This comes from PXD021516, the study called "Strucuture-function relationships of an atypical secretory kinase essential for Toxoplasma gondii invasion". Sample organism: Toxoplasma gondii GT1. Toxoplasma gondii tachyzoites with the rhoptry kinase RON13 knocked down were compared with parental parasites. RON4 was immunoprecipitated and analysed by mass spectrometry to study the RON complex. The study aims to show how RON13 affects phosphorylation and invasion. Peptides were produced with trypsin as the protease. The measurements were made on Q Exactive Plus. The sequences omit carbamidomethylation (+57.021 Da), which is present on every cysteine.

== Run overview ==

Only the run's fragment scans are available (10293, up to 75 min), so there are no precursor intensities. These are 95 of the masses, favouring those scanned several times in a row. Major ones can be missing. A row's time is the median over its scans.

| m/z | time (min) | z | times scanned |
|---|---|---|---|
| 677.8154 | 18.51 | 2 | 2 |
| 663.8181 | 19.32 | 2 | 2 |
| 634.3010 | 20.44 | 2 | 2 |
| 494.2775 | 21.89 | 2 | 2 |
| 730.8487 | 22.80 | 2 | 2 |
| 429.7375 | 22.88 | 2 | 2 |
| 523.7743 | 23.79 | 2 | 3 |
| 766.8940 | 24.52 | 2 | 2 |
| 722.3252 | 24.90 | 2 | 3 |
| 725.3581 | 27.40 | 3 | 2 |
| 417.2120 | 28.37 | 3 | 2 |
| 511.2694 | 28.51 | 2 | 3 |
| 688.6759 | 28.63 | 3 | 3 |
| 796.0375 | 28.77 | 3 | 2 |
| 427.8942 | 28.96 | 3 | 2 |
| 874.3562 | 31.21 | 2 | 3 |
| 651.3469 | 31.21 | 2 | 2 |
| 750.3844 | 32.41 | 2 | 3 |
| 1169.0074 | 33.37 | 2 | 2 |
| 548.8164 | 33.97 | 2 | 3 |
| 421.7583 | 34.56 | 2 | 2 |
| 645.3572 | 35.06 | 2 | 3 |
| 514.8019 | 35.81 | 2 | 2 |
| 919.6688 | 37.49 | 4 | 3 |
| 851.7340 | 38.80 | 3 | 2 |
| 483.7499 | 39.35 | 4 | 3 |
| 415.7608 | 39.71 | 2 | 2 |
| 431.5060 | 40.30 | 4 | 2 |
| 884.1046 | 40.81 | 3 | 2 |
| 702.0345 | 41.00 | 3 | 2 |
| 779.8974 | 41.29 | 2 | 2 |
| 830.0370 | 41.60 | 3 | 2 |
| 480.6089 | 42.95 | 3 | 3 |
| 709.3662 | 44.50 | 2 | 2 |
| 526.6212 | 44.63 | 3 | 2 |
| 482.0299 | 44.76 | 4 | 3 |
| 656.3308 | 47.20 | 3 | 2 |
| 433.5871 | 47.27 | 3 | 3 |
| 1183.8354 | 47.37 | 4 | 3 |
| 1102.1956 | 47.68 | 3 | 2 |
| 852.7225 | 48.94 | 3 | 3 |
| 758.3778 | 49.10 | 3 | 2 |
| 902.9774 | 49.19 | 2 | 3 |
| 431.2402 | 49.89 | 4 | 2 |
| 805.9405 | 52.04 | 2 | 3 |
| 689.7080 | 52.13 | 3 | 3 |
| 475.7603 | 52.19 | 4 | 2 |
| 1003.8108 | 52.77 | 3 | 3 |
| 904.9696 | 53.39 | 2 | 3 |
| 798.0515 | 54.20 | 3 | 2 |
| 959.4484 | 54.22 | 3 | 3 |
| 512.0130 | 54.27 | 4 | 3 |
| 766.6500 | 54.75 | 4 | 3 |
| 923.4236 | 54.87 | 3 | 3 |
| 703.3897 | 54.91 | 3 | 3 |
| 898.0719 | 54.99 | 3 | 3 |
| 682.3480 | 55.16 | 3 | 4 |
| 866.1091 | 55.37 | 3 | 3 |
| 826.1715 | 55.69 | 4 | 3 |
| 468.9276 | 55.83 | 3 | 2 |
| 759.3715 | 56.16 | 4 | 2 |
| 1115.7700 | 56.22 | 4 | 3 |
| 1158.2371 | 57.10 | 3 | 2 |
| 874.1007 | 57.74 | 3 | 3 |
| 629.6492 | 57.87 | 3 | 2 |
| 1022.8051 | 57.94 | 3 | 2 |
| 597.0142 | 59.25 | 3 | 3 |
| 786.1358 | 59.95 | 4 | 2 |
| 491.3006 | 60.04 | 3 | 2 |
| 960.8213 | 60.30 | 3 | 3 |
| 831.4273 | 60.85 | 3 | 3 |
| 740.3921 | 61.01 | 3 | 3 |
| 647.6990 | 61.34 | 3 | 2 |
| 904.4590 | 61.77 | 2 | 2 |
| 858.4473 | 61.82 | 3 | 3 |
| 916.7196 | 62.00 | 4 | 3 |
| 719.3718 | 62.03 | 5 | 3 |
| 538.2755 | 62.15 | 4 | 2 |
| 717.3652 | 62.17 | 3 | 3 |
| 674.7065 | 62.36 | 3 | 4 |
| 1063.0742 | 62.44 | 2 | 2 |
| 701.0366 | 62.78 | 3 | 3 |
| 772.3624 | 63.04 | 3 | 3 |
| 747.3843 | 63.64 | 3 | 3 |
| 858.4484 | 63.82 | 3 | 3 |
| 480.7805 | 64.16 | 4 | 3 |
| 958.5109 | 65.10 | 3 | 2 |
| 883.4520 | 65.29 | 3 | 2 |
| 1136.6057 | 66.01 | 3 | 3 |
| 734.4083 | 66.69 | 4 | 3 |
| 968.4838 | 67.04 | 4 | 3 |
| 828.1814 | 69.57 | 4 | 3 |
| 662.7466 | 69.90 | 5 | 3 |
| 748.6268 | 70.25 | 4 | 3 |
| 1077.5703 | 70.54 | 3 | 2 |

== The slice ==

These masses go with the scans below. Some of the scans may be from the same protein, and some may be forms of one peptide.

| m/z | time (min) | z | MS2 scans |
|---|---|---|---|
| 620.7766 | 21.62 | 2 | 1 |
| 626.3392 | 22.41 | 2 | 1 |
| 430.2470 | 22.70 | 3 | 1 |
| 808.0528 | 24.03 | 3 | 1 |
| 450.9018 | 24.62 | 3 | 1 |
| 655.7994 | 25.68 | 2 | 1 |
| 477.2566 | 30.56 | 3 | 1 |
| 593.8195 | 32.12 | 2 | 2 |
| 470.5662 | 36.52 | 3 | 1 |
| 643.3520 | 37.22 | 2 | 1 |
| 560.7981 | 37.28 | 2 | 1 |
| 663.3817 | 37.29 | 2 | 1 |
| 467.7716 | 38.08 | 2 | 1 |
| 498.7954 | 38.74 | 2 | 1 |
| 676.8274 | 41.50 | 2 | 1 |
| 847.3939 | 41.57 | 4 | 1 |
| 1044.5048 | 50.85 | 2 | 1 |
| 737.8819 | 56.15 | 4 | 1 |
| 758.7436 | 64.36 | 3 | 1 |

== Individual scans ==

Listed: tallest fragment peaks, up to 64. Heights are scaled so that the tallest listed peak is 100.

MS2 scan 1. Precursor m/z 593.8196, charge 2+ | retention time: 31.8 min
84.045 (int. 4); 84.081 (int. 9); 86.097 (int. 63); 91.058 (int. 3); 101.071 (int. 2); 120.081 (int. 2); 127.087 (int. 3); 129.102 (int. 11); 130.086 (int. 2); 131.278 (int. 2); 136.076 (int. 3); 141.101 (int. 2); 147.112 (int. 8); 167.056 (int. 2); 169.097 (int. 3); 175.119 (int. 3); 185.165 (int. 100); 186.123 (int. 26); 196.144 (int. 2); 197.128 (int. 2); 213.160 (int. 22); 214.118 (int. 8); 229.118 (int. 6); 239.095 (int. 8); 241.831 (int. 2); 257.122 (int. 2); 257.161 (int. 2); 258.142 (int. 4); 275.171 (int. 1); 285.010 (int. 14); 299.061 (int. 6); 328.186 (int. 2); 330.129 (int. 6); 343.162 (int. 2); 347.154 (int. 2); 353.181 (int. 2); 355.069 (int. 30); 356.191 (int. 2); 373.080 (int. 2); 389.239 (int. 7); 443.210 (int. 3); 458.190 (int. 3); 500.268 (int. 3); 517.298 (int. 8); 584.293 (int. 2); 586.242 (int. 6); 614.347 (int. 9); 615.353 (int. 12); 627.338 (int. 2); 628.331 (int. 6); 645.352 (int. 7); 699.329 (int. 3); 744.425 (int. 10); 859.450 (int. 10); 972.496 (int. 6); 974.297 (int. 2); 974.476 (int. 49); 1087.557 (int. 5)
Annotation:
- 84.045: E-18 immonium
- 84.081: K-17 immonium
- 86.097: L/I immonium
- 101.071: Q immonium
- 129.102: y1-18
- 130.086: y1-17
- 147.112: y1
- 185.165: a2
- 213.160: b2
- 229.118: int. ID
- 257.122: int. QQ
- 258.142: y2-18
- 328.186: b3
- 330.129: int. DDV
- 343.162: int. DVQ
- 356.191: int. VQQ
- 389.239: y3
- 443.210: b4
- 458.190: int. DDVQ
- 500.268: y4-17
- 517.298: y4
- 627.338: y5-18
- 628.331: y5-17
- 645.352: y5
- 744.425: y6
- 859.450: y7
- 974.476: y8
- 1087.557: y9
Putative peptide: VIDDVQQLEK (almost certain)

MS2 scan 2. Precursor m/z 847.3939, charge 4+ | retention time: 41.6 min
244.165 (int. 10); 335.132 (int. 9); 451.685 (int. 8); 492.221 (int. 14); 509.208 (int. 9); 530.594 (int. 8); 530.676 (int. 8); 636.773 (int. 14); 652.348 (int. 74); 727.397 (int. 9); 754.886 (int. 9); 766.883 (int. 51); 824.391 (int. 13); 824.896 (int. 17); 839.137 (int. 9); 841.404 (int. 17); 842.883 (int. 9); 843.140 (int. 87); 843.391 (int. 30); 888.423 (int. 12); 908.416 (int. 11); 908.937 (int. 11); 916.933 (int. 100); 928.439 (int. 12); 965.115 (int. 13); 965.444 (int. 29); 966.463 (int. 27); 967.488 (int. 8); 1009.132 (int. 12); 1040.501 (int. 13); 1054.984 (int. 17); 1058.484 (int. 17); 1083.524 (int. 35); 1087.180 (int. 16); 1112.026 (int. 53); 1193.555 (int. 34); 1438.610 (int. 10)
Annotation:
- 492.221: b9-18(2+)
- 652.348: y13(2+)
- 766.883: y15(2+)
- 824.391: y16(2+)
- 824.896: y16(2+) M+1
- 842.883: precursor-18(4+)
- 843.140: precursor-17(4+)
- 843.391: precursor-17(4+) M+1
- 888.423: y17(2+)
- 908.416: y18-17(2+)
- 916.933: y18(2+)
- 966.463: y19(2+)
- 1083.524: y21(2+)
- 1112.026: y22(2+)
- 1193.555: y23(2+)
- 1438.610: b13-17
Putative peptide: QSFNQSTAHYGSFVGQDNDGYRGPGLSNLGGR (highly likely)

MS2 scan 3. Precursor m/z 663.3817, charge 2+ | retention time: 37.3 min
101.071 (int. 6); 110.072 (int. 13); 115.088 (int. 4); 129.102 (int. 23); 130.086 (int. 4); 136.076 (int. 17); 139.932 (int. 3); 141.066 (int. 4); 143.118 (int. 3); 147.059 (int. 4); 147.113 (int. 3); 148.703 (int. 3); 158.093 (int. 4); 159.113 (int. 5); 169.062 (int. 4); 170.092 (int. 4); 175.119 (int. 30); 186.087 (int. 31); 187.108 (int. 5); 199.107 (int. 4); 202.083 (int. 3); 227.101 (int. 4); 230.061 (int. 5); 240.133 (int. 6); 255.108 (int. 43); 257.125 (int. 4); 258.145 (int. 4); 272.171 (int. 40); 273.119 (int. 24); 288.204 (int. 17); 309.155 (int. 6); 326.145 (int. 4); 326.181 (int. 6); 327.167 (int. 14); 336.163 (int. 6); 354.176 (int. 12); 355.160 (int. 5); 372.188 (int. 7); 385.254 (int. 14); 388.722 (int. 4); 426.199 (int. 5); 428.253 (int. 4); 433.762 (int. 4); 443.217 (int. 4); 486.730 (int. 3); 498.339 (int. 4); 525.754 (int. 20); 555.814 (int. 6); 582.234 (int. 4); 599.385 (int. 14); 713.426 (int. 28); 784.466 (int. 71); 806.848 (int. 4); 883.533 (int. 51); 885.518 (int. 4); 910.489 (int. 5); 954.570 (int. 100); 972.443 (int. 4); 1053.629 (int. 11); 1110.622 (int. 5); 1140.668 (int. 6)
Annotation:
- 158.093: a2
- 159.113: int. SV-28
- 169.062: b2-17
- 175.119: y1
- 186.087: b2
- 187.108: int. SV
- 202.083: int. NS
- 240.133: int. SVA-18
- 255.108: b3-18
- 258.145: int. SVA
- 272.171: y2
- 273.119: b3
- 354.176: b4-18
- 355.160: b4-17
- 372.188: b4
- 385.254: y3
- 426.199: b5-17
- 498.339: y4
- 599.385: y5
- 713.426: y6
- 784.466: y7
- 883.533: y8
- 954.570: y9
- 1053.629: y10
- 1140.668: y11
Putative peptide: ANSVAVANTIIPR (almost certain)

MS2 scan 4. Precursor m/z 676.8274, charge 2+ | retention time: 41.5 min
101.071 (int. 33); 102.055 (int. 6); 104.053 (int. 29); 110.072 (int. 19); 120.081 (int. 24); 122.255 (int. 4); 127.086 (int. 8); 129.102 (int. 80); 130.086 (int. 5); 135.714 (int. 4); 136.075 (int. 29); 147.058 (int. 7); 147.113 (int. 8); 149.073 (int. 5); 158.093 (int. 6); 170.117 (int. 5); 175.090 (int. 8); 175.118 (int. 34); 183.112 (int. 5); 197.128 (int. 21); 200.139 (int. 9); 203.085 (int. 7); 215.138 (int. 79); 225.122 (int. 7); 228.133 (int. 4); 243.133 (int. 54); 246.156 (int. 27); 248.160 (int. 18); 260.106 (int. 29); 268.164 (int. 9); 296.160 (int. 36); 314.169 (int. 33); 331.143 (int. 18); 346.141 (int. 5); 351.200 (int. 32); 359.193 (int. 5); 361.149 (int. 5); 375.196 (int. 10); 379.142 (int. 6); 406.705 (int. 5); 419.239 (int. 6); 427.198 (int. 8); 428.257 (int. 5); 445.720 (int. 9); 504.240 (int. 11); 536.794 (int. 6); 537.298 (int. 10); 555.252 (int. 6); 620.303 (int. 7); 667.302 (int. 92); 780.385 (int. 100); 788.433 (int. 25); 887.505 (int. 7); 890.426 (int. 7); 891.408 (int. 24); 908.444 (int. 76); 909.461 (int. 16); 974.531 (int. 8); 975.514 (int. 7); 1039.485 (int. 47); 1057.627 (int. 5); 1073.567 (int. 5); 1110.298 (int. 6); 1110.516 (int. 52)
Annotation:
- 101.071: Q immonium
- 102.055: a1
- 104.053: M immonium
- 136.075: Y immonium
- 158.093: y1-17
- 175.090: int. AM-28
- 175.118: y1
- 203.085: int. AM
- 215.138: a2
- 225.122: b2-18
- 243.133: b2
- 246.156: y2
- 260.106: int. MQ
- 296.160: b3-18
- 314.169: b3
- 331.143: int. AMQ
- 375.196: y3
- 427.198: b4-18
- 445.720: y7-18(2+)
- 504.240: y4
- 555.252: b5-18
- 667.302: y5
- 780.385: y6
- 890.426: y7-18
- 908.444: y7
- 1039.485: y8
- 1110.516: y9
Putative peptide: ELAMQIYEEAR (almost certain)

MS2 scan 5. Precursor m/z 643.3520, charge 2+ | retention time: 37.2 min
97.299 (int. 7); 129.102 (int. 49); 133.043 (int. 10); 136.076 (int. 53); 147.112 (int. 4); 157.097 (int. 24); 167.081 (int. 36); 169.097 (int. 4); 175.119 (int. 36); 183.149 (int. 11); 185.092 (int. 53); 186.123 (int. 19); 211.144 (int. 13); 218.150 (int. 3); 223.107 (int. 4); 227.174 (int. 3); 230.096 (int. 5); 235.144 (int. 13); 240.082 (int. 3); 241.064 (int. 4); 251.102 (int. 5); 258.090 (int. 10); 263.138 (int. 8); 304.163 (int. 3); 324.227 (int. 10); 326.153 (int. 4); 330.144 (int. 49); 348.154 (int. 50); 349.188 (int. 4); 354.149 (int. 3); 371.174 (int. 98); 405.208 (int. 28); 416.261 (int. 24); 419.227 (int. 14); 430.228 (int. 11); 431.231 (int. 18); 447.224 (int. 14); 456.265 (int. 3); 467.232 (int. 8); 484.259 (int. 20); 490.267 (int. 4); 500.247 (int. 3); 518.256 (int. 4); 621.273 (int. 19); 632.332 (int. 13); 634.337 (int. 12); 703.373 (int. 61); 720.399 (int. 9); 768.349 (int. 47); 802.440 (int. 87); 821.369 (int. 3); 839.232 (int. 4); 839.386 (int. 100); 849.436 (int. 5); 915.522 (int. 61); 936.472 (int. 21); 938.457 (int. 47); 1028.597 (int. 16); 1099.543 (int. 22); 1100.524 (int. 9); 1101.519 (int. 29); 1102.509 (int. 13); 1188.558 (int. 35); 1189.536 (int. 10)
Annotation:
- 133.043: a1
- 175.119: y1
- 230.096: a2
- 240.082: b2-18
- 258.090: b2
- 324.227: int. PIL
- 371.174: b3
- 416.261: y4
- 456.265: a4
- 484.259: b4
- 632.332: y6
- 703.373: y7
- 802.440: y8
- 915.522: y9
Putative peptide: CPILVATDVAAR (almost certain)

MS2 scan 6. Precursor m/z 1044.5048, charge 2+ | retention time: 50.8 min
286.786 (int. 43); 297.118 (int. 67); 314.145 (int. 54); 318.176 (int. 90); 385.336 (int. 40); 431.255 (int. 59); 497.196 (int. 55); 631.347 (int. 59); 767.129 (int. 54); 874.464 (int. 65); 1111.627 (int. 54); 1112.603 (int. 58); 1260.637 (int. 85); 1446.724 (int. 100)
Annotation:
- 297.118: b3-17
- 314.145: b3
- 318.176: y3
- 431.255: y4
- 497.196: b5-17
- 631.347: y6
- 874.464: y9
- 1260.637: y13
- 1446.724: y14
Putative peptide: QNAEAQWSDLATAAAEIGNK (highly likely)

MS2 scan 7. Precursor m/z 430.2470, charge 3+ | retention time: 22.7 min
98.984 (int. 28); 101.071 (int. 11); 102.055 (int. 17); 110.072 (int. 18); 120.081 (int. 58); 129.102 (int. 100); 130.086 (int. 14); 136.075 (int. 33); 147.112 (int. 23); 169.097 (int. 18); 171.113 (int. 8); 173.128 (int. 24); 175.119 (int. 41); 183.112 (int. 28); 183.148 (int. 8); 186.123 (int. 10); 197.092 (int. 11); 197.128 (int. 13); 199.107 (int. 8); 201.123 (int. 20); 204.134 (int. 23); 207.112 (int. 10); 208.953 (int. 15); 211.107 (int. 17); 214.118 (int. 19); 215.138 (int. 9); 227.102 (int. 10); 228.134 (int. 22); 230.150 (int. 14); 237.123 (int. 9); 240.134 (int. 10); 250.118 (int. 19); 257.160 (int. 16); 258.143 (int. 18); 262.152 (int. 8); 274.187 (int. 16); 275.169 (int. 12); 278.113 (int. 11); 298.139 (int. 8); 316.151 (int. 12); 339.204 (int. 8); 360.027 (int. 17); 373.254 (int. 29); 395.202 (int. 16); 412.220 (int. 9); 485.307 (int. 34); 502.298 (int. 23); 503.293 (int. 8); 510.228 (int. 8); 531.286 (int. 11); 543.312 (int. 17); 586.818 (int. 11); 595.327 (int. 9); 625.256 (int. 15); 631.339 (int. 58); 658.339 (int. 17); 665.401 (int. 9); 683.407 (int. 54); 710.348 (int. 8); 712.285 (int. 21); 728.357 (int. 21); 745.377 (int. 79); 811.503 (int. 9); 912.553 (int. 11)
Annotation:
- 101.071: Q immonium
- 129.102: y1-18
- 130.086: y1-17
- 136.075: Y immonium
- 147.112: y1
- 186.123: a2
- 197.092: b2-17
- 214.118: b2
- 257.160: y2-18
- 258.143: y2-17
- 275.169: y2
- 339.204: int. PIQ
- 485.307: y4
- 586.818: y10-17(2+)
- 595.327: y10(2+)
- 665.401: y6-18
- 683.407: y6
- 811.503: y7
- 912.553: y8
Putative peptide: VNYTKPTPIQK (almost certain)
Probably co-isolated: LNEEVVR [z=2] - y1 175.119, b2 228.134, y2 274.187, y3 373.254, y4 502.298, y5 631.339, y6 745.377

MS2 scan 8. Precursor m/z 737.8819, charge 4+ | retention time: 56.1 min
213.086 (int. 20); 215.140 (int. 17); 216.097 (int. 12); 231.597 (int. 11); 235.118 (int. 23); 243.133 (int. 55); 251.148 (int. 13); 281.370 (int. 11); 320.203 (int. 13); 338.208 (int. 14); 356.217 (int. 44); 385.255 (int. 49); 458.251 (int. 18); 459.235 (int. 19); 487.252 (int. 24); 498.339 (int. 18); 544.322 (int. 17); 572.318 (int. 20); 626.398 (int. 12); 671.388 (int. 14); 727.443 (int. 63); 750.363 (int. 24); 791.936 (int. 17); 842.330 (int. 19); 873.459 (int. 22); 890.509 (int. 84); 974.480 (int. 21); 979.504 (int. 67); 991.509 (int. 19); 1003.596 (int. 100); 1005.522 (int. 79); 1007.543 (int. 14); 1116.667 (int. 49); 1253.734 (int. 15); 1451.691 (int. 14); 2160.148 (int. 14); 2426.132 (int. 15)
Annotation:
- 213.086: int. DP
- 235.118: int. PH
- 251.148: int. HI
- 385.255: y3
- 458.251: b4-18
- 459.235: b4-17
- 487.252: b9-18(2+)
- 498.339: y4
- 572.318: b5-17
- 626.398: y5
- 671.388: b6-17
- 727.443: y6
- 791.936: y13(2+)
- 873.459: y14(2+)
- 890.509: y7
- 974.480: b9-17
- 979.504: y16(2+)
- 991.509: b9
- 1003.596: y8
- 1116.667: y9
- 1253.734: y10
Putative peptide: QLPHIVGMDPDYAEEHILYTQLPLR (highly likely)

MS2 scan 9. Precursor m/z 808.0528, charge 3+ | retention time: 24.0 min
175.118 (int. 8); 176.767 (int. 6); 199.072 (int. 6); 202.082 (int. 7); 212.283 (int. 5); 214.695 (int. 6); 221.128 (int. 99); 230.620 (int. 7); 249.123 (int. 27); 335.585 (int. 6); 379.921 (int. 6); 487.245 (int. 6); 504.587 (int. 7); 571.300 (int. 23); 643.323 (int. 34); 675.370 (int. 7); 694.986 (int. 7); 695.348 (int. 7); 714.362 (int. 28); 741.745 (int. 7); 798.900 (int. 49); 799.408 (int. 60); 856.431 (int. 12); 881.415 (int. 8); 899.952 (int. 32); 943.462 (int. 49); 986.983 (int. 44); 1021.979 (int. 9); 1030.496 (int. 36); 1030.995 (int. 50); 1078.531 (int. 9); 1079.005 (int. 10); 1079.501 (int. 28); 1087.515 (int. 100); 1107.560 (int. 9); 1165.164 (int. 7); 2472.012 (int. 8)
Annotation:
- 175.118: y1
- 202.082: int. NS
- 221.128: a2
- 249.123: b2
- 571.300: y10(2+)
- 643.323: y12(2+)
- 714.362: y14(2+)
- 799.408: y16(2+)
- 856.431: y17(2+)
- 899.952: y18(2+)
- 943.462: y19(2+)
- 986.983: y20(2+)
- 1021.979: y21-17(2+)
- 1030.496: y21(2+)
- 1030.995: y21(2+) M+1
- 1078.531: y22-18(2+)
- 1079.005: y22-17(2+)
- 1087.515: y22(2+)
Putative peptide: TFNSSSSNGLAAGSPGQNQQTGRR (highly likely)

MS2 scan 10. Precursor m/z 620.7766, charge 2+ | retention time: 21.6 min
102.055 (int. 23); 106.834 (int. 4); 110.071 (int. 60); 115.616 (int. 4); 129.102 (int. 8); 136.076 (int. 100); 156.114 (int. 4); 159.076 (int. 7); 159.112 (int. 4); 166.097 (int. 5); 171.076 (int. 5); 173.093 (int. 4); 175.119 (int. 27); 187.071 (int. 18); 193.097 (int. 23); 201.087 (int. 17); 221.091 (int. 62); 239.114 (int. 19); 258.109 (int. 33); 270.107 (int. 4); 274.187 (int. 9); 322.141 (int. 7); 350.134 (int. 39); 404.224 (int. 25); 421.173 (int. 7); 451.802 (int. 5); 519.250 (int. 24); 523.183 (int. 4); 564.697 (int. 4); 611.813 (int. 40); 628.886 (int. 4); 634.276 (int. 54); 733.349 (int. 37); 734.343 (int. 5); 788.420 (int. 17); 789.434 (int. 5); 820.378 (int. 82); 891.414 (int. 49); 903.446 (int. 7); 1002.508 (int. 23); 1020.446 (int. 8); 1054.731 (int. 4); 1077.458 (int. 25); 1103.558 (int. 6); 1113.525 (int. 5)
Annotation:
- 102.055: E immonium
- 136.076: Y immonium
- 159.076: int. AS
- 173.093: int. EA-28
- 175.119: y1
- 187.071: int. GE
- 193.097: a2
- 201.087: int. EA
- 221.091: b2
- 258.109: int. GEA
- 322.141: a3
- 350.134: b3
- 404.224: y3
- 421.173: b4
- 519.250: y4
- 634.276: y5
- 733.349: y6
- 820.378: y7
- 891.414: y8
Putative peptide: YGEASVDDTQR (almost certain)

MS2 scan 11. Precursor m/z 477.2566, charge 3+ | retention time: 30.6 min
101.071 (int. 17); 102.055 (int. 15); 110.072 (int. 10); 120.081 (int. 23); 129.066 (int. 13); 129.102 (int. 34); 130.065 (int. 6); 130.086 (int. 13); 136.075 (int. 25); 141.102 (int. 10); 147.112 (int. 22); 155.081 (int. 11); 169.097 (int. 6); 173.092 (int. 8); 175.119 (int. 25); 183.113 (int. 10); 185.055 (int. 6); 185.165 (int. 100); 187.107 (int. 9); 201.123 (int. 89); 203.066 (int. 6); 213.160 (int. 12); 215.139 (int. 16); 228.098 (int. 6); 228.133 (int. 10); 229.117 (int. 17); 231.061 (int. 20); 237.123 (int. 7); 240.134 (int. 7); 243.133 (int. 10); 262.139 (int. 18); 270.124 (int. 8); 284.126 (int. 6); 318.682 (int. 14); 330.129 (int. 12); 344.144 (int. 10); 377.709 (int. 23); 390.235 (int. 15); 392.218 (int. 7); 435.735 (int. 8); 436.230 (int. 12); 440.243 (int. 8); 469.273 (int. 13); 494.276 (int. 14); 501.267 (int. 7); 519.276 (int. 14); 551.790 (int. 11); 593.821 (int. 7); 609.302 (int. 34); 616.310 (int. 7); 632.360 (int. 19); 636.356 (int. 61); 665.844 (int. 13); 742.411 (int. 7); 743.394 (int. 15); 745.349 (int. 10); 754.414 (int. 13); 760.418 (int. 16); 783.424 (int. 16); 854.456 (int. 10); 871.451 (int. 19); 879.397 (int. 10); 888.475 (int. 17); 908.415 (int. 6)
Relative to scan 1, this peptide measures about 243.12 Da heavier. The peaks in common include scan 1's b2 and y1. Shifted by that mass: that scan's y3 to 632.360 (y5 here), y4 to 760.418 (y6 here), y5 to 888.475 (y7 here).
Annotation:
- 101.071: Q immonium
- 102.055: E immonium
- 129.102: y1-18
- 130.086: y1-17
- 147.112: y1
- 185.165: a2
- 187.107: y3-17(2+)
- 213.160: b2
- 262.139: y2
- 330.129: int. DDV
- 344.144: int. IDD
- 390.235: y3
- 435.735: y7-18(2+)
- 436.230: y7-17(2+)
- 469.273: int. VQQL
- 494.276: y8(2+)
- 501.267: y4-18
- 519.276: y4
- 551.790: y9(2+)
- 609.302: y10(2+)
- 632.360: y5
- 665.844: y11(2+)
- 742.411: y6-18
- 743.394: y6-17
- 760.418: y6
- 871.451: y7-17
- 888.475: y7
Putative peptide: VIDDVQQLEKDK (almost certain)

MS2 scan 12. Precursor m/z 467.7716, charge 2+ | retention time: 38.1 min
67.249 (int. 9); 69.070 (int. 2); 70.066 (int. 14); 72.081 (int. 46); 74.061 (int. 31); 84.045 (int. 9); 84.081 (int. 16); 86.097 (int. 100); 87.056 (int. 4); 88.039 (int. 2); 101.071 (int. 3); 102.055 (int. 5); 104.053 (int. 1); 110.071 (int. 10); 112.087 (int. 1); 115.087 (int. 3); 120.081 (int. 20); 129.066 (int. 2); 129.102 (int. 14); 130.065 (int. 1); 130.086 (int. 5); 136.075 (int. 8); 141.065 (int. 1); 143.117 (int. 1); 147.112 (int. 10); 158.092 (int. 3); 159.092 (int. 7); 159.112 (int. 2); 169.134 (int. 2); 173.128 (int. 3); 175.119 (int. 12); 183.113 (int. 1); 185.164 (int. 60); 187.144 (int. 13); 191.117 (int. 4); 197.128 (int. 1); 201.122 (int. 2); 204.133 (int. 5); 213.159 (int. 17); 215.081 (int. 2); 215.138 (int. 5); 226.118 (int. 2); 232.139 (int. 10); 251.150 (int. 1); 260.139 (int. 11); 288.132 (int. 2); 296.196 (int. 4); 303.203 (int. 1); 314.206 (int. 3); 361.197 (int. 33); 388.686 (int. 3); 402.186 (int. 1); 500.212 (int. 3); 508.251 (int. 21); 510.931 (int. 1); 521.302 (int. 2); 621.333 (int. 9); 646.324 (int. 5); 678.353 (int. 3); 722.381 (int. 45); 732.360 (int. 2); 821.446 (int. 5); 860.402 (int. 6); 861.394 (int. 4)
Annotation:
- 72.081: V immonium
- 74.061: T immonium
- 84.045: E-18 immonium
- 86.097: L/I immonium
- 102.055: E immonium
- 112.087: R-17 immonium
- 120.081: F immonium
- 158.092: y1-17
- 173.128: int. VT-28
- 175.119: y1
- 183.113: int. VT-18
- 185.164: a2
- 187.144: int. TI-28
- 197.128: int. TI-18
- 201.122: int. VT
- 213.159: b2
- 215.138: int. TI
- 232.139: y2
- 296.196: b3-18
- 314.206: b3
- 508.251: y4
- 621.333: y5
- 722.381: y6
- 821.446: y7
Putative peptide: IVTIFEGR (almost certain)

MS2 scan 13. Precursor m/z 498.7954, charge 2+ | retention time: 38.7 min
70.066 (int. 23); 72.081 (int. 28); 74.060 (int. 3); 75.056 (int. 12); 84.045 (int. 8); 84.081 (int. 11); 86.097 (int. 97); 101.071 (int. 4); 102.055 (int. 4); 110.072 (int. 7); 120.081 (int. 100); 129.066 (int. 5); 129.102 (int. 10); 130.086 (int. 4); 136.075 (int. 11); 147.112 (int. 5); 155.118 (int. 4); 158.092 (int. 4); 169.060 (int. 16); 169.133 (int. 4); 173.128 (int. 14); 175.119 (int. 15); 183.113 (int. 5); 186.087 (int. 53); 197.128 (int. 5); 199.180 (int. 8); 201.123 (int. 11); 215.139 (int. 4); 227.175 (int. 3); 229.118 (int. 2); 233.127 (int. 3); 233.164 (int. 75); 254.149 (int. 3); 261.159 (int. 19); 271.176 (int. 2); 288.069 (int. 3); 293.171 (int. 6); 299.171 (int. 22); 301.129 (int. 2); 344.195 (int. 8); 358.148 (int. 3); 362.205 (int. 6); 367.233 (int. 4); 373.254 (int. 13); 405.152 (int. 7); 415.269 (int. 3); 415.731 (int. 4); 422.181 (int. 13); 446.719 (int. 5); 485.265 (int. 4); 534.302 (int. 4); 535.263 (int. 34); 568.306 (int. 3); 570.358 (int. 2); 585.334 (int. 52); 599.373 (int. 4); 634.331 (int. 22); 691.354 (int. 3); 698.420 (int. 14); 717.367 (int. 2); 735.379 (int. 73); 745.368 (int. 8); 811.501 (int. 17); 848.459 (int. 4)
Annotation:
- 70.066: P immonium
- 72.081: V immonium
- 84.045: Q-17 immonium
- 86.097: L/I immonium
- 101.071: Q immonium
- 158.092: a2
- 169.060: b2-17
- 175.119: y1
- 186.087: b2
- 271.176: a3
- 293.171: y5(2+)
- 299.171: b3
- 373.254: y3
- 568.306: y5-17
- 585.334: y5
- 698.420: y6
- 811.501: y7
Putative peptide: GQLLPDVVR (almost certain)

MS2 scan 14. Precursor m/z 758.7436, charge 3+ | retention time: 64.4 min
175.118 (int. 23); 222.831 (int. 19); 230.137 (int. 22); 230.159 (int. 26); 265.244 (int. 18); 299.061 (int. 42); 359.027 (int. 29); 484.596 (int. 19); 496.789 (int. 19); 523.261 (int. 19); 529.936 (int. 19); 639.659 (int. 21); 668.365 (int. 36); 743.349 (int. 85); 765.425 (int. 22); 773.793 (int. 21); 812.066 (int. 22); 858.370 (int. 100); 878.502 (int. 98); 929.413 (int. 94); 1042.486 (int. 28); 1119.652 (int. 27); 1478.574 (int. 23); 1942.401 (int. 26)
Annotation:
- 175.118: y1
- 523.261: y4
- 668.365: b7
- 743.349: y6
- 765.425: b8
- 858.370: y7
- 878.502: b9
- 929.413: y8
- 1042.486: y9
- 1119.652: b11
Putative peptide: APTIVDAPLIQLLADGYGQYR (almost certain)

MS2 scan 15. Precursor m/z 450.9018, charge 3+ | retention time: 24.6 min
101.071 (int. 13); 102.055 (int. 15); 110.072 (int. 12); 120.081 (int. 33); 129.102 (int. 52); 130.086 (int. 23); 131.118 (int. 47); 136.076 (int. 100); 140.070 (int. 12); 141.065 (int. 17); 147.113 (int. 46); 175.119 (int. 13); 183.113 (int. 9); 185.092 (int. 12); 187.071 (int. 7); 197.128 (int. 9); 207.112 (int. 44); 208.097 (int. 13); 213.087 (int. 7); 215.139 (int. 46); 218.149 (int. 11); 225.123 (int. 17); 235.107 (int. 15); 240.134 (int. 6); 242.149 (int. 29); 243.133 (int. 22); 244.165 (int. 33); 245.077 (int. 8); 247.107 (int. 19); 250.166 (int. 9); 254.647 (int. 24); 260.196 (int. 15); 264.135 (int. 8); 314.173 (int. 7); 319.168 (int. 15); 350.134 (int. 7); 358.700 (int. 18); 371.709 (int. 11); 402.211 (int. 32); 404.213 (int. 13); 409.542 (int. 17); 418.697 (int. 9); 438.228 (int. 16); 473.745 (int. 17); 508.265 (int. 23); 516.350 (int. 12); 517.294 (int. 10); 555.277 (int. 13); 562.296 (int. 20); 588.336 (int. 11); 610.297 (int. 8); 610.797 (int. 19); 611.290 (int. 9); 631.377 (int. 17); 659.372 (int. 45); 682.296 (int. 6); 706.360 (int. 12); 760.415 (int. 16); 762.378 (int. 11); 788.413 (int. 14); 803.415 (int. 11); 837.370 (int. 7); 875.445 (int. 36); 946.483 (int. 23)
Annotation:
- 101.071: Q immonium
- 102.055: E immonium
- 129.102: y1-18
- 130.086: y1-17
- 136.076: Y immonium
- 147.113: y1
- 225.123: b2-17
- 242.149: b2
- 250.166: y4-17(2+)
- 260.196: y2
- 350.134: int. YAD
- 371.709: y6-18(2+)
- 438.228: y7(2+)
- 473.745: y8(2+)
- 516.350: y4
- 555.277: y9(2+)
- 610.297: y10-18(2+)
- 610.797: y10-17(2+)
- 631.377: y5
- 760.415: y6
- 875.445: y7
- 946.483: y8
Putative peptide: LQYADEDQKLK (almost certain)

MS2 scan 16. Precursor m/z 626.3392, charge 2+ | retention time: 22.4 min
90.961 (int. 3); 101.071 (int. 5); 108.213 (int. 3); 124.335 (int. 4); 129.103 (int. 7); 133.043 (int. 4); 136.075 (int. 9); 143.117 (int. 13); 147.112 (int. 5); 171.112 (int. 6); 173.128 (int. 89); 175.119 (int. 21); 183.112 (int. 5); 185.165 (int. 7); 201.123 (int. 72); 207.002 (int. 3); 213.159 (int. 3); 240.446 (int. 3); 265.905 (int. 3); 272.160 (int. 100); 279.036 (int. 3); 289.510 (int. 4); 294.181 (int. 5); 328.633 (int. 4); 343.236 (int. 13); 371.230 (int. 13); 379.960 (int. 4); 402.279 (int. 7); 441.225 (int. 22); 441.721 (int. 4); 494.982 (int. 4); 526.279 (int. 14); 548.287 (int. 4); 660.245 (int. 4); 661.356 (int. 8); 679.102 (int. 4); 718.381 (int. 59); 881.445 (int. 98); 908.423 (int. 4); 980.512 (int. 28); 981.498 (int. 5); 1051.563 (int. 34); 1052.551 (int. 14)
Annotation:
- 136.075: Y immonium
- 143.117: int. VA-28
- 171.112: int. VA
- 173.128: a2
- 175.119: y1
- 183.112: b2-18
- 201.123: b2
- 272.160: b3
- 343.236: a4
- 371.230: b4
- 402.279: y3
- 441.225: y8(2+)
- 526.279: y10(2+)
- 661.356: y6
- 718.381: y7
- 881.445: y8
- 980.512: y9
Putative peptide: TVAVYGGSDVKR (almost certain)

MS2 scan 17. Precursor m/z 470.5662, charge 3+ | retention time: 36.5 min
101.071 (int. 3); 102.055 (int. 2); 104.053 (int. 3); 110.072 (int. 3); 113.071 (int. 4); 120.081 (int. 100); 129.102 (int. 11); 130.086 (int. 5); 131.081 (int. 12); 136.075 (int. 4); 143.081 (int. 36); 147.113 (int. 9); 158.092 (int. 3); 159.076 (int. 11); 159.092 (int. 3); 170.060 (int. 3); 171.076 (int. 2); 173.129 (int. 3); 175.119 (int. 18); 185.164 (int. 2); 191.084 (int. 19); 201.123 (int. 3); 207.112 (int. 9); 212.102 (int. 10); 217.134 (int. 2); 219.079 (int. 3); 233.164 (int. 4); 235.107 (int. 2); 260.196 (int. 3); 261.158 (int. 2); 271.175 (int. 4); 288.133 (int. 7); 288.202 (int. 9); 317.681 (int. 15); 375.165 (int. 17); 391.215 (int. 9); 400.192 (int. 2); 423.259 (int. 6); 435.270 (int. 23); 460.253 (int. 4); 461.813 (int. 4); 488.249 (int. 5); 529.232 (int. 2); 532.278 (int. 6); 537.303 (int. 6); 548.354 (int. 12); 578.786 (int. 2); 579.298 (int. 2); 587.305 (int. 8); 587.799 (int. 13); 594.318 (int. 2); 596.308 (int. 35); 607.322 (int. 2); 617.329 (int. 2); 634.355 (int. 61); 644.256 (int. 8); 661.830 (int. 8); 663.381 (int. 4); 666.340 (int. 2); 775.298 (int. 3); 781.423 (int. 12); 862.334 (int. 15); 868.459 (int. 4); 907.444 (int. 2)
Annotation:
- 101.071: Q immonium
- 102.055: E immonium
- 104.053: M immonium
- 120.081: F immonium
- 158.092: y1-17
- 175.119: y1
- 191.084: a2
- 219.079: b2
- 233.164: int. IF-28
- 261.158: int. IF
- 271.175: y2-17
- 288.202: y2
- 400.192: int. QRD
- 435.270: y3
- 529.232: int. QRDE
- 532.278: y8(2+)
- 548.354: y4
- 587.305: y9-18(2+)
- 587.799: y9-17(2+)
- 596.308: y9(2+)
- 661.830: y10(2+)
- 663.381: y5
- 862.334: b7
- 907.444: y7
Putative peptide: SMQRDEDIFLR (almost certain)

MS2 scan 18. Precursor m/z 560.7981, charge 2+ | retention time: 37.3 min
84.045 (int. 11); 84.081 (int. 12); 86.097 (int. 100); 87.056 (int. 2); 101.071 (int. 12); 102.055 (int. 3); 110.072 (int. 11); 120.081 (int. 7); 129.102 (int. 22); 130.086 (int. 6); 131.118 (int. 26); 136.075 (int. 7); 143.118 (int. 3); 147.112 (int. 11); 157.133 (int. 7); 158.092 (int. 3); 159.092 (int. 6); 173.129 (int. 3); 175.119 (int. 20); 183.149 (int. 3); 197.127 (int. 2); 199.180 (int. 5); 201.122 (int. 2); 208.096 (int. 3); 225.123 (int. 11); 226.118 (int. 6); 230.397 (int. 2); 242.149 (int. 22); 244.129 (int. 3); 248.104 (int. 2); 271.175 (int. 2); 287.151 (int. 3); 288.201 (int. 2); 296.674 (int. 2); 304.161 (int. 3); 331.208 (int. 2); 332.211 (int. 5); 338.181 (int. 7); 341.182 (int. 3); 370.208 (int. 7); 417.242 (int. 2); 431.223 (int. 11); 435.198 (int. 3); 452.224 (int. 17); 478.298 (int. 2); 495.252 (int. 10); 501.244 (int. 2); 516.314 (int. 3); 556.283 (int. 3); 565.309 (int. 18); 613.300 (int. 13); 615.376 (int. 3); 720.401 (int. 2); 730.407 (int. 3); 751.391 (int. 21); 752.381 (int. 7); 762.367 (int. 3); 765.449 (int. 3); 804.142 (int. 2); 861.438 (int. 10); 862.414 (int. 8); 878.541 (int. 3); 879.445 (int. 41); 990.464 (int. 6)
Annotation:
- 84.045: Q-17 immonium
- 86.097: L/I immonium
- 87.056: N immonium
- 101.071: Q immonium
- 136.075: Y immonium
- 158.092: y1-17
- 159.092: W immonium
- 175.119: y1
- 225.123: b2-17
- 242.149: b2
- 338.181: y2
- 370.208: b3
- 435.198: y3-17
- 452.224: y3
- 556.283: b4
- 565.309: y4
- 751.391: y5
- 862.414: y6-17
- 879.445: y6
Putative peptide: LQQWINYR (almost certain)

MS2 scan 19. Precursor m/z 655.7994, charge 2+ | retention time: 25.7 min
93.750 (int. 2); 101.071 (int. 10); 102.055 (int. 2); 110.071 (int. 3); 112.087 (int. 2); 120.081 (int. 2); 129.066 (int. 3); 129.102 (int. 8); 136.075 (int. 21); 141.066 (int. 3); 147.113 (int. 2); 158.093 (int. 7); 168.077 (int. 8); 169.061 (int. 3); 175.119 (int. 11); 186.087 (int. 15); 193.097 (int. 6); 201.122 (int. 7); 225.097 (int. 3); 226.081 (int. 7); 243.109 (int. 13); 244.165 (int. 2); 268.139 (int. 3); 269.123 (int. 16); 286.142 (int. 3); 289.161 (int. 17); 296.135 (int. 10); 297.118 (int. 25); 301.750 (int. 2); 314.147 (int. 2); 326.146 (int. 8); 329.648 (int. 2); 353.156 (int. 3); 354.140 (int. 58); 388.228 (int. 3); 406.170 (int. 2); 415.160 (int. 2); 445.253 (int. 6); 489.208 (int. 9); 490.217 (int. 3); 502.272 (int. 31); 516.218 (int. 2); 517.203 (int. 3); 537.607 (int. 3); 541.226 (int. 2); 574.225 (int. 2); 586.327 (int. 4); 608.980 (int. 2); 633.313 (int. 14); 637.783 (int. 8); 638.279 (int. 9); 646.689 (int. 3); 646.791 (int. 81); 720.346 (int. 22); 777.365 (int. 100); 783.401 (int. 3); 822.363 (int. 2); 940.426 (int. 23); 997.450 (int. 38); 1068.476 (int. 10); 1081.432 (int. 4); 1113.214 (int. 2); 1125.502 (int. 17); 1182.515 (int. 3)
Annotation:
- 101.071: a1
- 112.087: R-17 immonium
- 129.066: int. GA
- 136.075: Y immonium
- 158.093: a2
- 168.077: b2-18
- 169.061: b2-17
- 175.119: y1
- 186.087: b2
- 225.097: b3-18
- 226.081: b3-17
- 243.109: b3
- 289.161: y3
- 296.135: b4-18
- 297.118: b4-17
- 314.147: b4
- 353.156: b5-18
- 354.140: b5-17
- 388.228: y4
- 445.253: y5
- 490.217: y11-18(2+)
- 502.272: y6
- 516.218: b6-18
- 517.203: b6-17
- 574.225: b7-17
- 633.313: y7
- 646.791: precursor-18(2+)
- 720.346: y8
- 777.365: y9
- 940.426: y10
- 997.450: y11
- 1068.476: y12
- 1125.502: y13
- 1182.515: y14
Putative peptide: QGGAGYGSMGGVGGR (almost certain)

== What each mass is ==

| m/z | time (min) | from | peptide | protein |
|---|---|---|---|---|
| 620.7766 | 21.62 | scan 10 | YGEASVDDTQR | Transmembrane protein (S7W5P1) |
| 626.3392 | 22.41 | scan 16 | TVAVYGGSDVKR | RNA helicase (A0A125YSI6) |
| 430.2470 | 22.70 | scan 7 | VNYTKPTPIQK | RNA helicase (A0A125YSI6) |
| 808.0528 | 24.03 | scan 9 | TFNSSSSNGLAAGSPGQNQQTGRR | RNA helicase (A0A125YSI6) |
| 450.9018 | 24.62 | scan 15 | LQYADEDQKLK | RNA helicase (A0A125YSI6) |
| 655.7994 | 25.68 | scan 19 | QGGAGYGSMGGVGGR | RNA helicase (A0A125YSI6) |
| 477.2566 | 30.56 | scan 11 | VIDDVQQLEKDK | GRA1 |
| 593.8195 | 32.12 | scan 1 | VIDDVQQLEK | GRA1 |
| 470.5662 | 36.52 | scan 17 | SMQRDEDIFLR | GRA1 |
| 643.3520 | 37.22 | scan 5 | CPILVATDVAAR | RNA helicase (A0A125YSI6) |
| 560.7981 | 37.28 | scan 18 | LQQWINYR | Sm protein B (S7UFN1) |
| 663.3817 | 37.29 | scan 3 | ANSVAVANTIIPR | Transmembrane protein (S7W5P1) |
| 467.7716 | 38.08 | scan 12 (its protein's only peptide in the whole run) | IVTIFEGR | Rhoptry neck protein RON1 (S7UYM7) (rests on one peptide) |
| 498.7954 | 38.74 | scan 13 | GQLLPDVVR | Transmembrane protein (S7W5P1) |
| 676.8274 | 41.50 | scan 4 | ELAMQIYEEAR | RNA helicase (A0A125YSI6) |
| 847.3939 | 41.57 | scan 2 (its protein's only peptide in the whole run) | QSFNQSTAHYGSFVGQDNDGYRGPGLSNLGGR | Vacuolar (H+)-atpase g subunit protein (S7UWY3) (rests on one peptide) |
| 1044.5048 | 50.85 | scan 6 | QNAEAQWSDLATAAAEIGNK | Transmembrane protein (S7W5P1) |
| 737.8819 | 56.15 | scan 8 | QLPHIVGMDPDYAEEHILYTQLPLR | Transmembrane protein (S7W5P1) |
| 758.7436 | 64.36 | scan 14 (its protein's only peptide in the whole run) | APTIVDAPLIQLLADGYGQYR | Elongation of fatty acids protein (S7W0L5) (rests on one peptide) |

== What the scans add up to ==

- Scans 1, 11 and 17: 3 peptides of Dense granule protein 1 (GRA1, P13403). These scans cover residues 108-118 and 164-175 of its 190 residues.
- Scans 3, 6, 8, 10 and 13: 5 peptides of Transmembrane protein (TGGT1_226380, S7W5P1). These scans cover residues 68-91, 219-238, 279-287 and 332-356 of its 378 residues.
- Scans 4, 5, 7, 9, 15, 16 and 19: 7 peptides of RNA helicase (TGGT1_226250, A0A125YSI6). These scans cover residues 77-100, 248-258, 328-338, 348-359, 490-500, 562-573 and 675-689 of its 734 residues.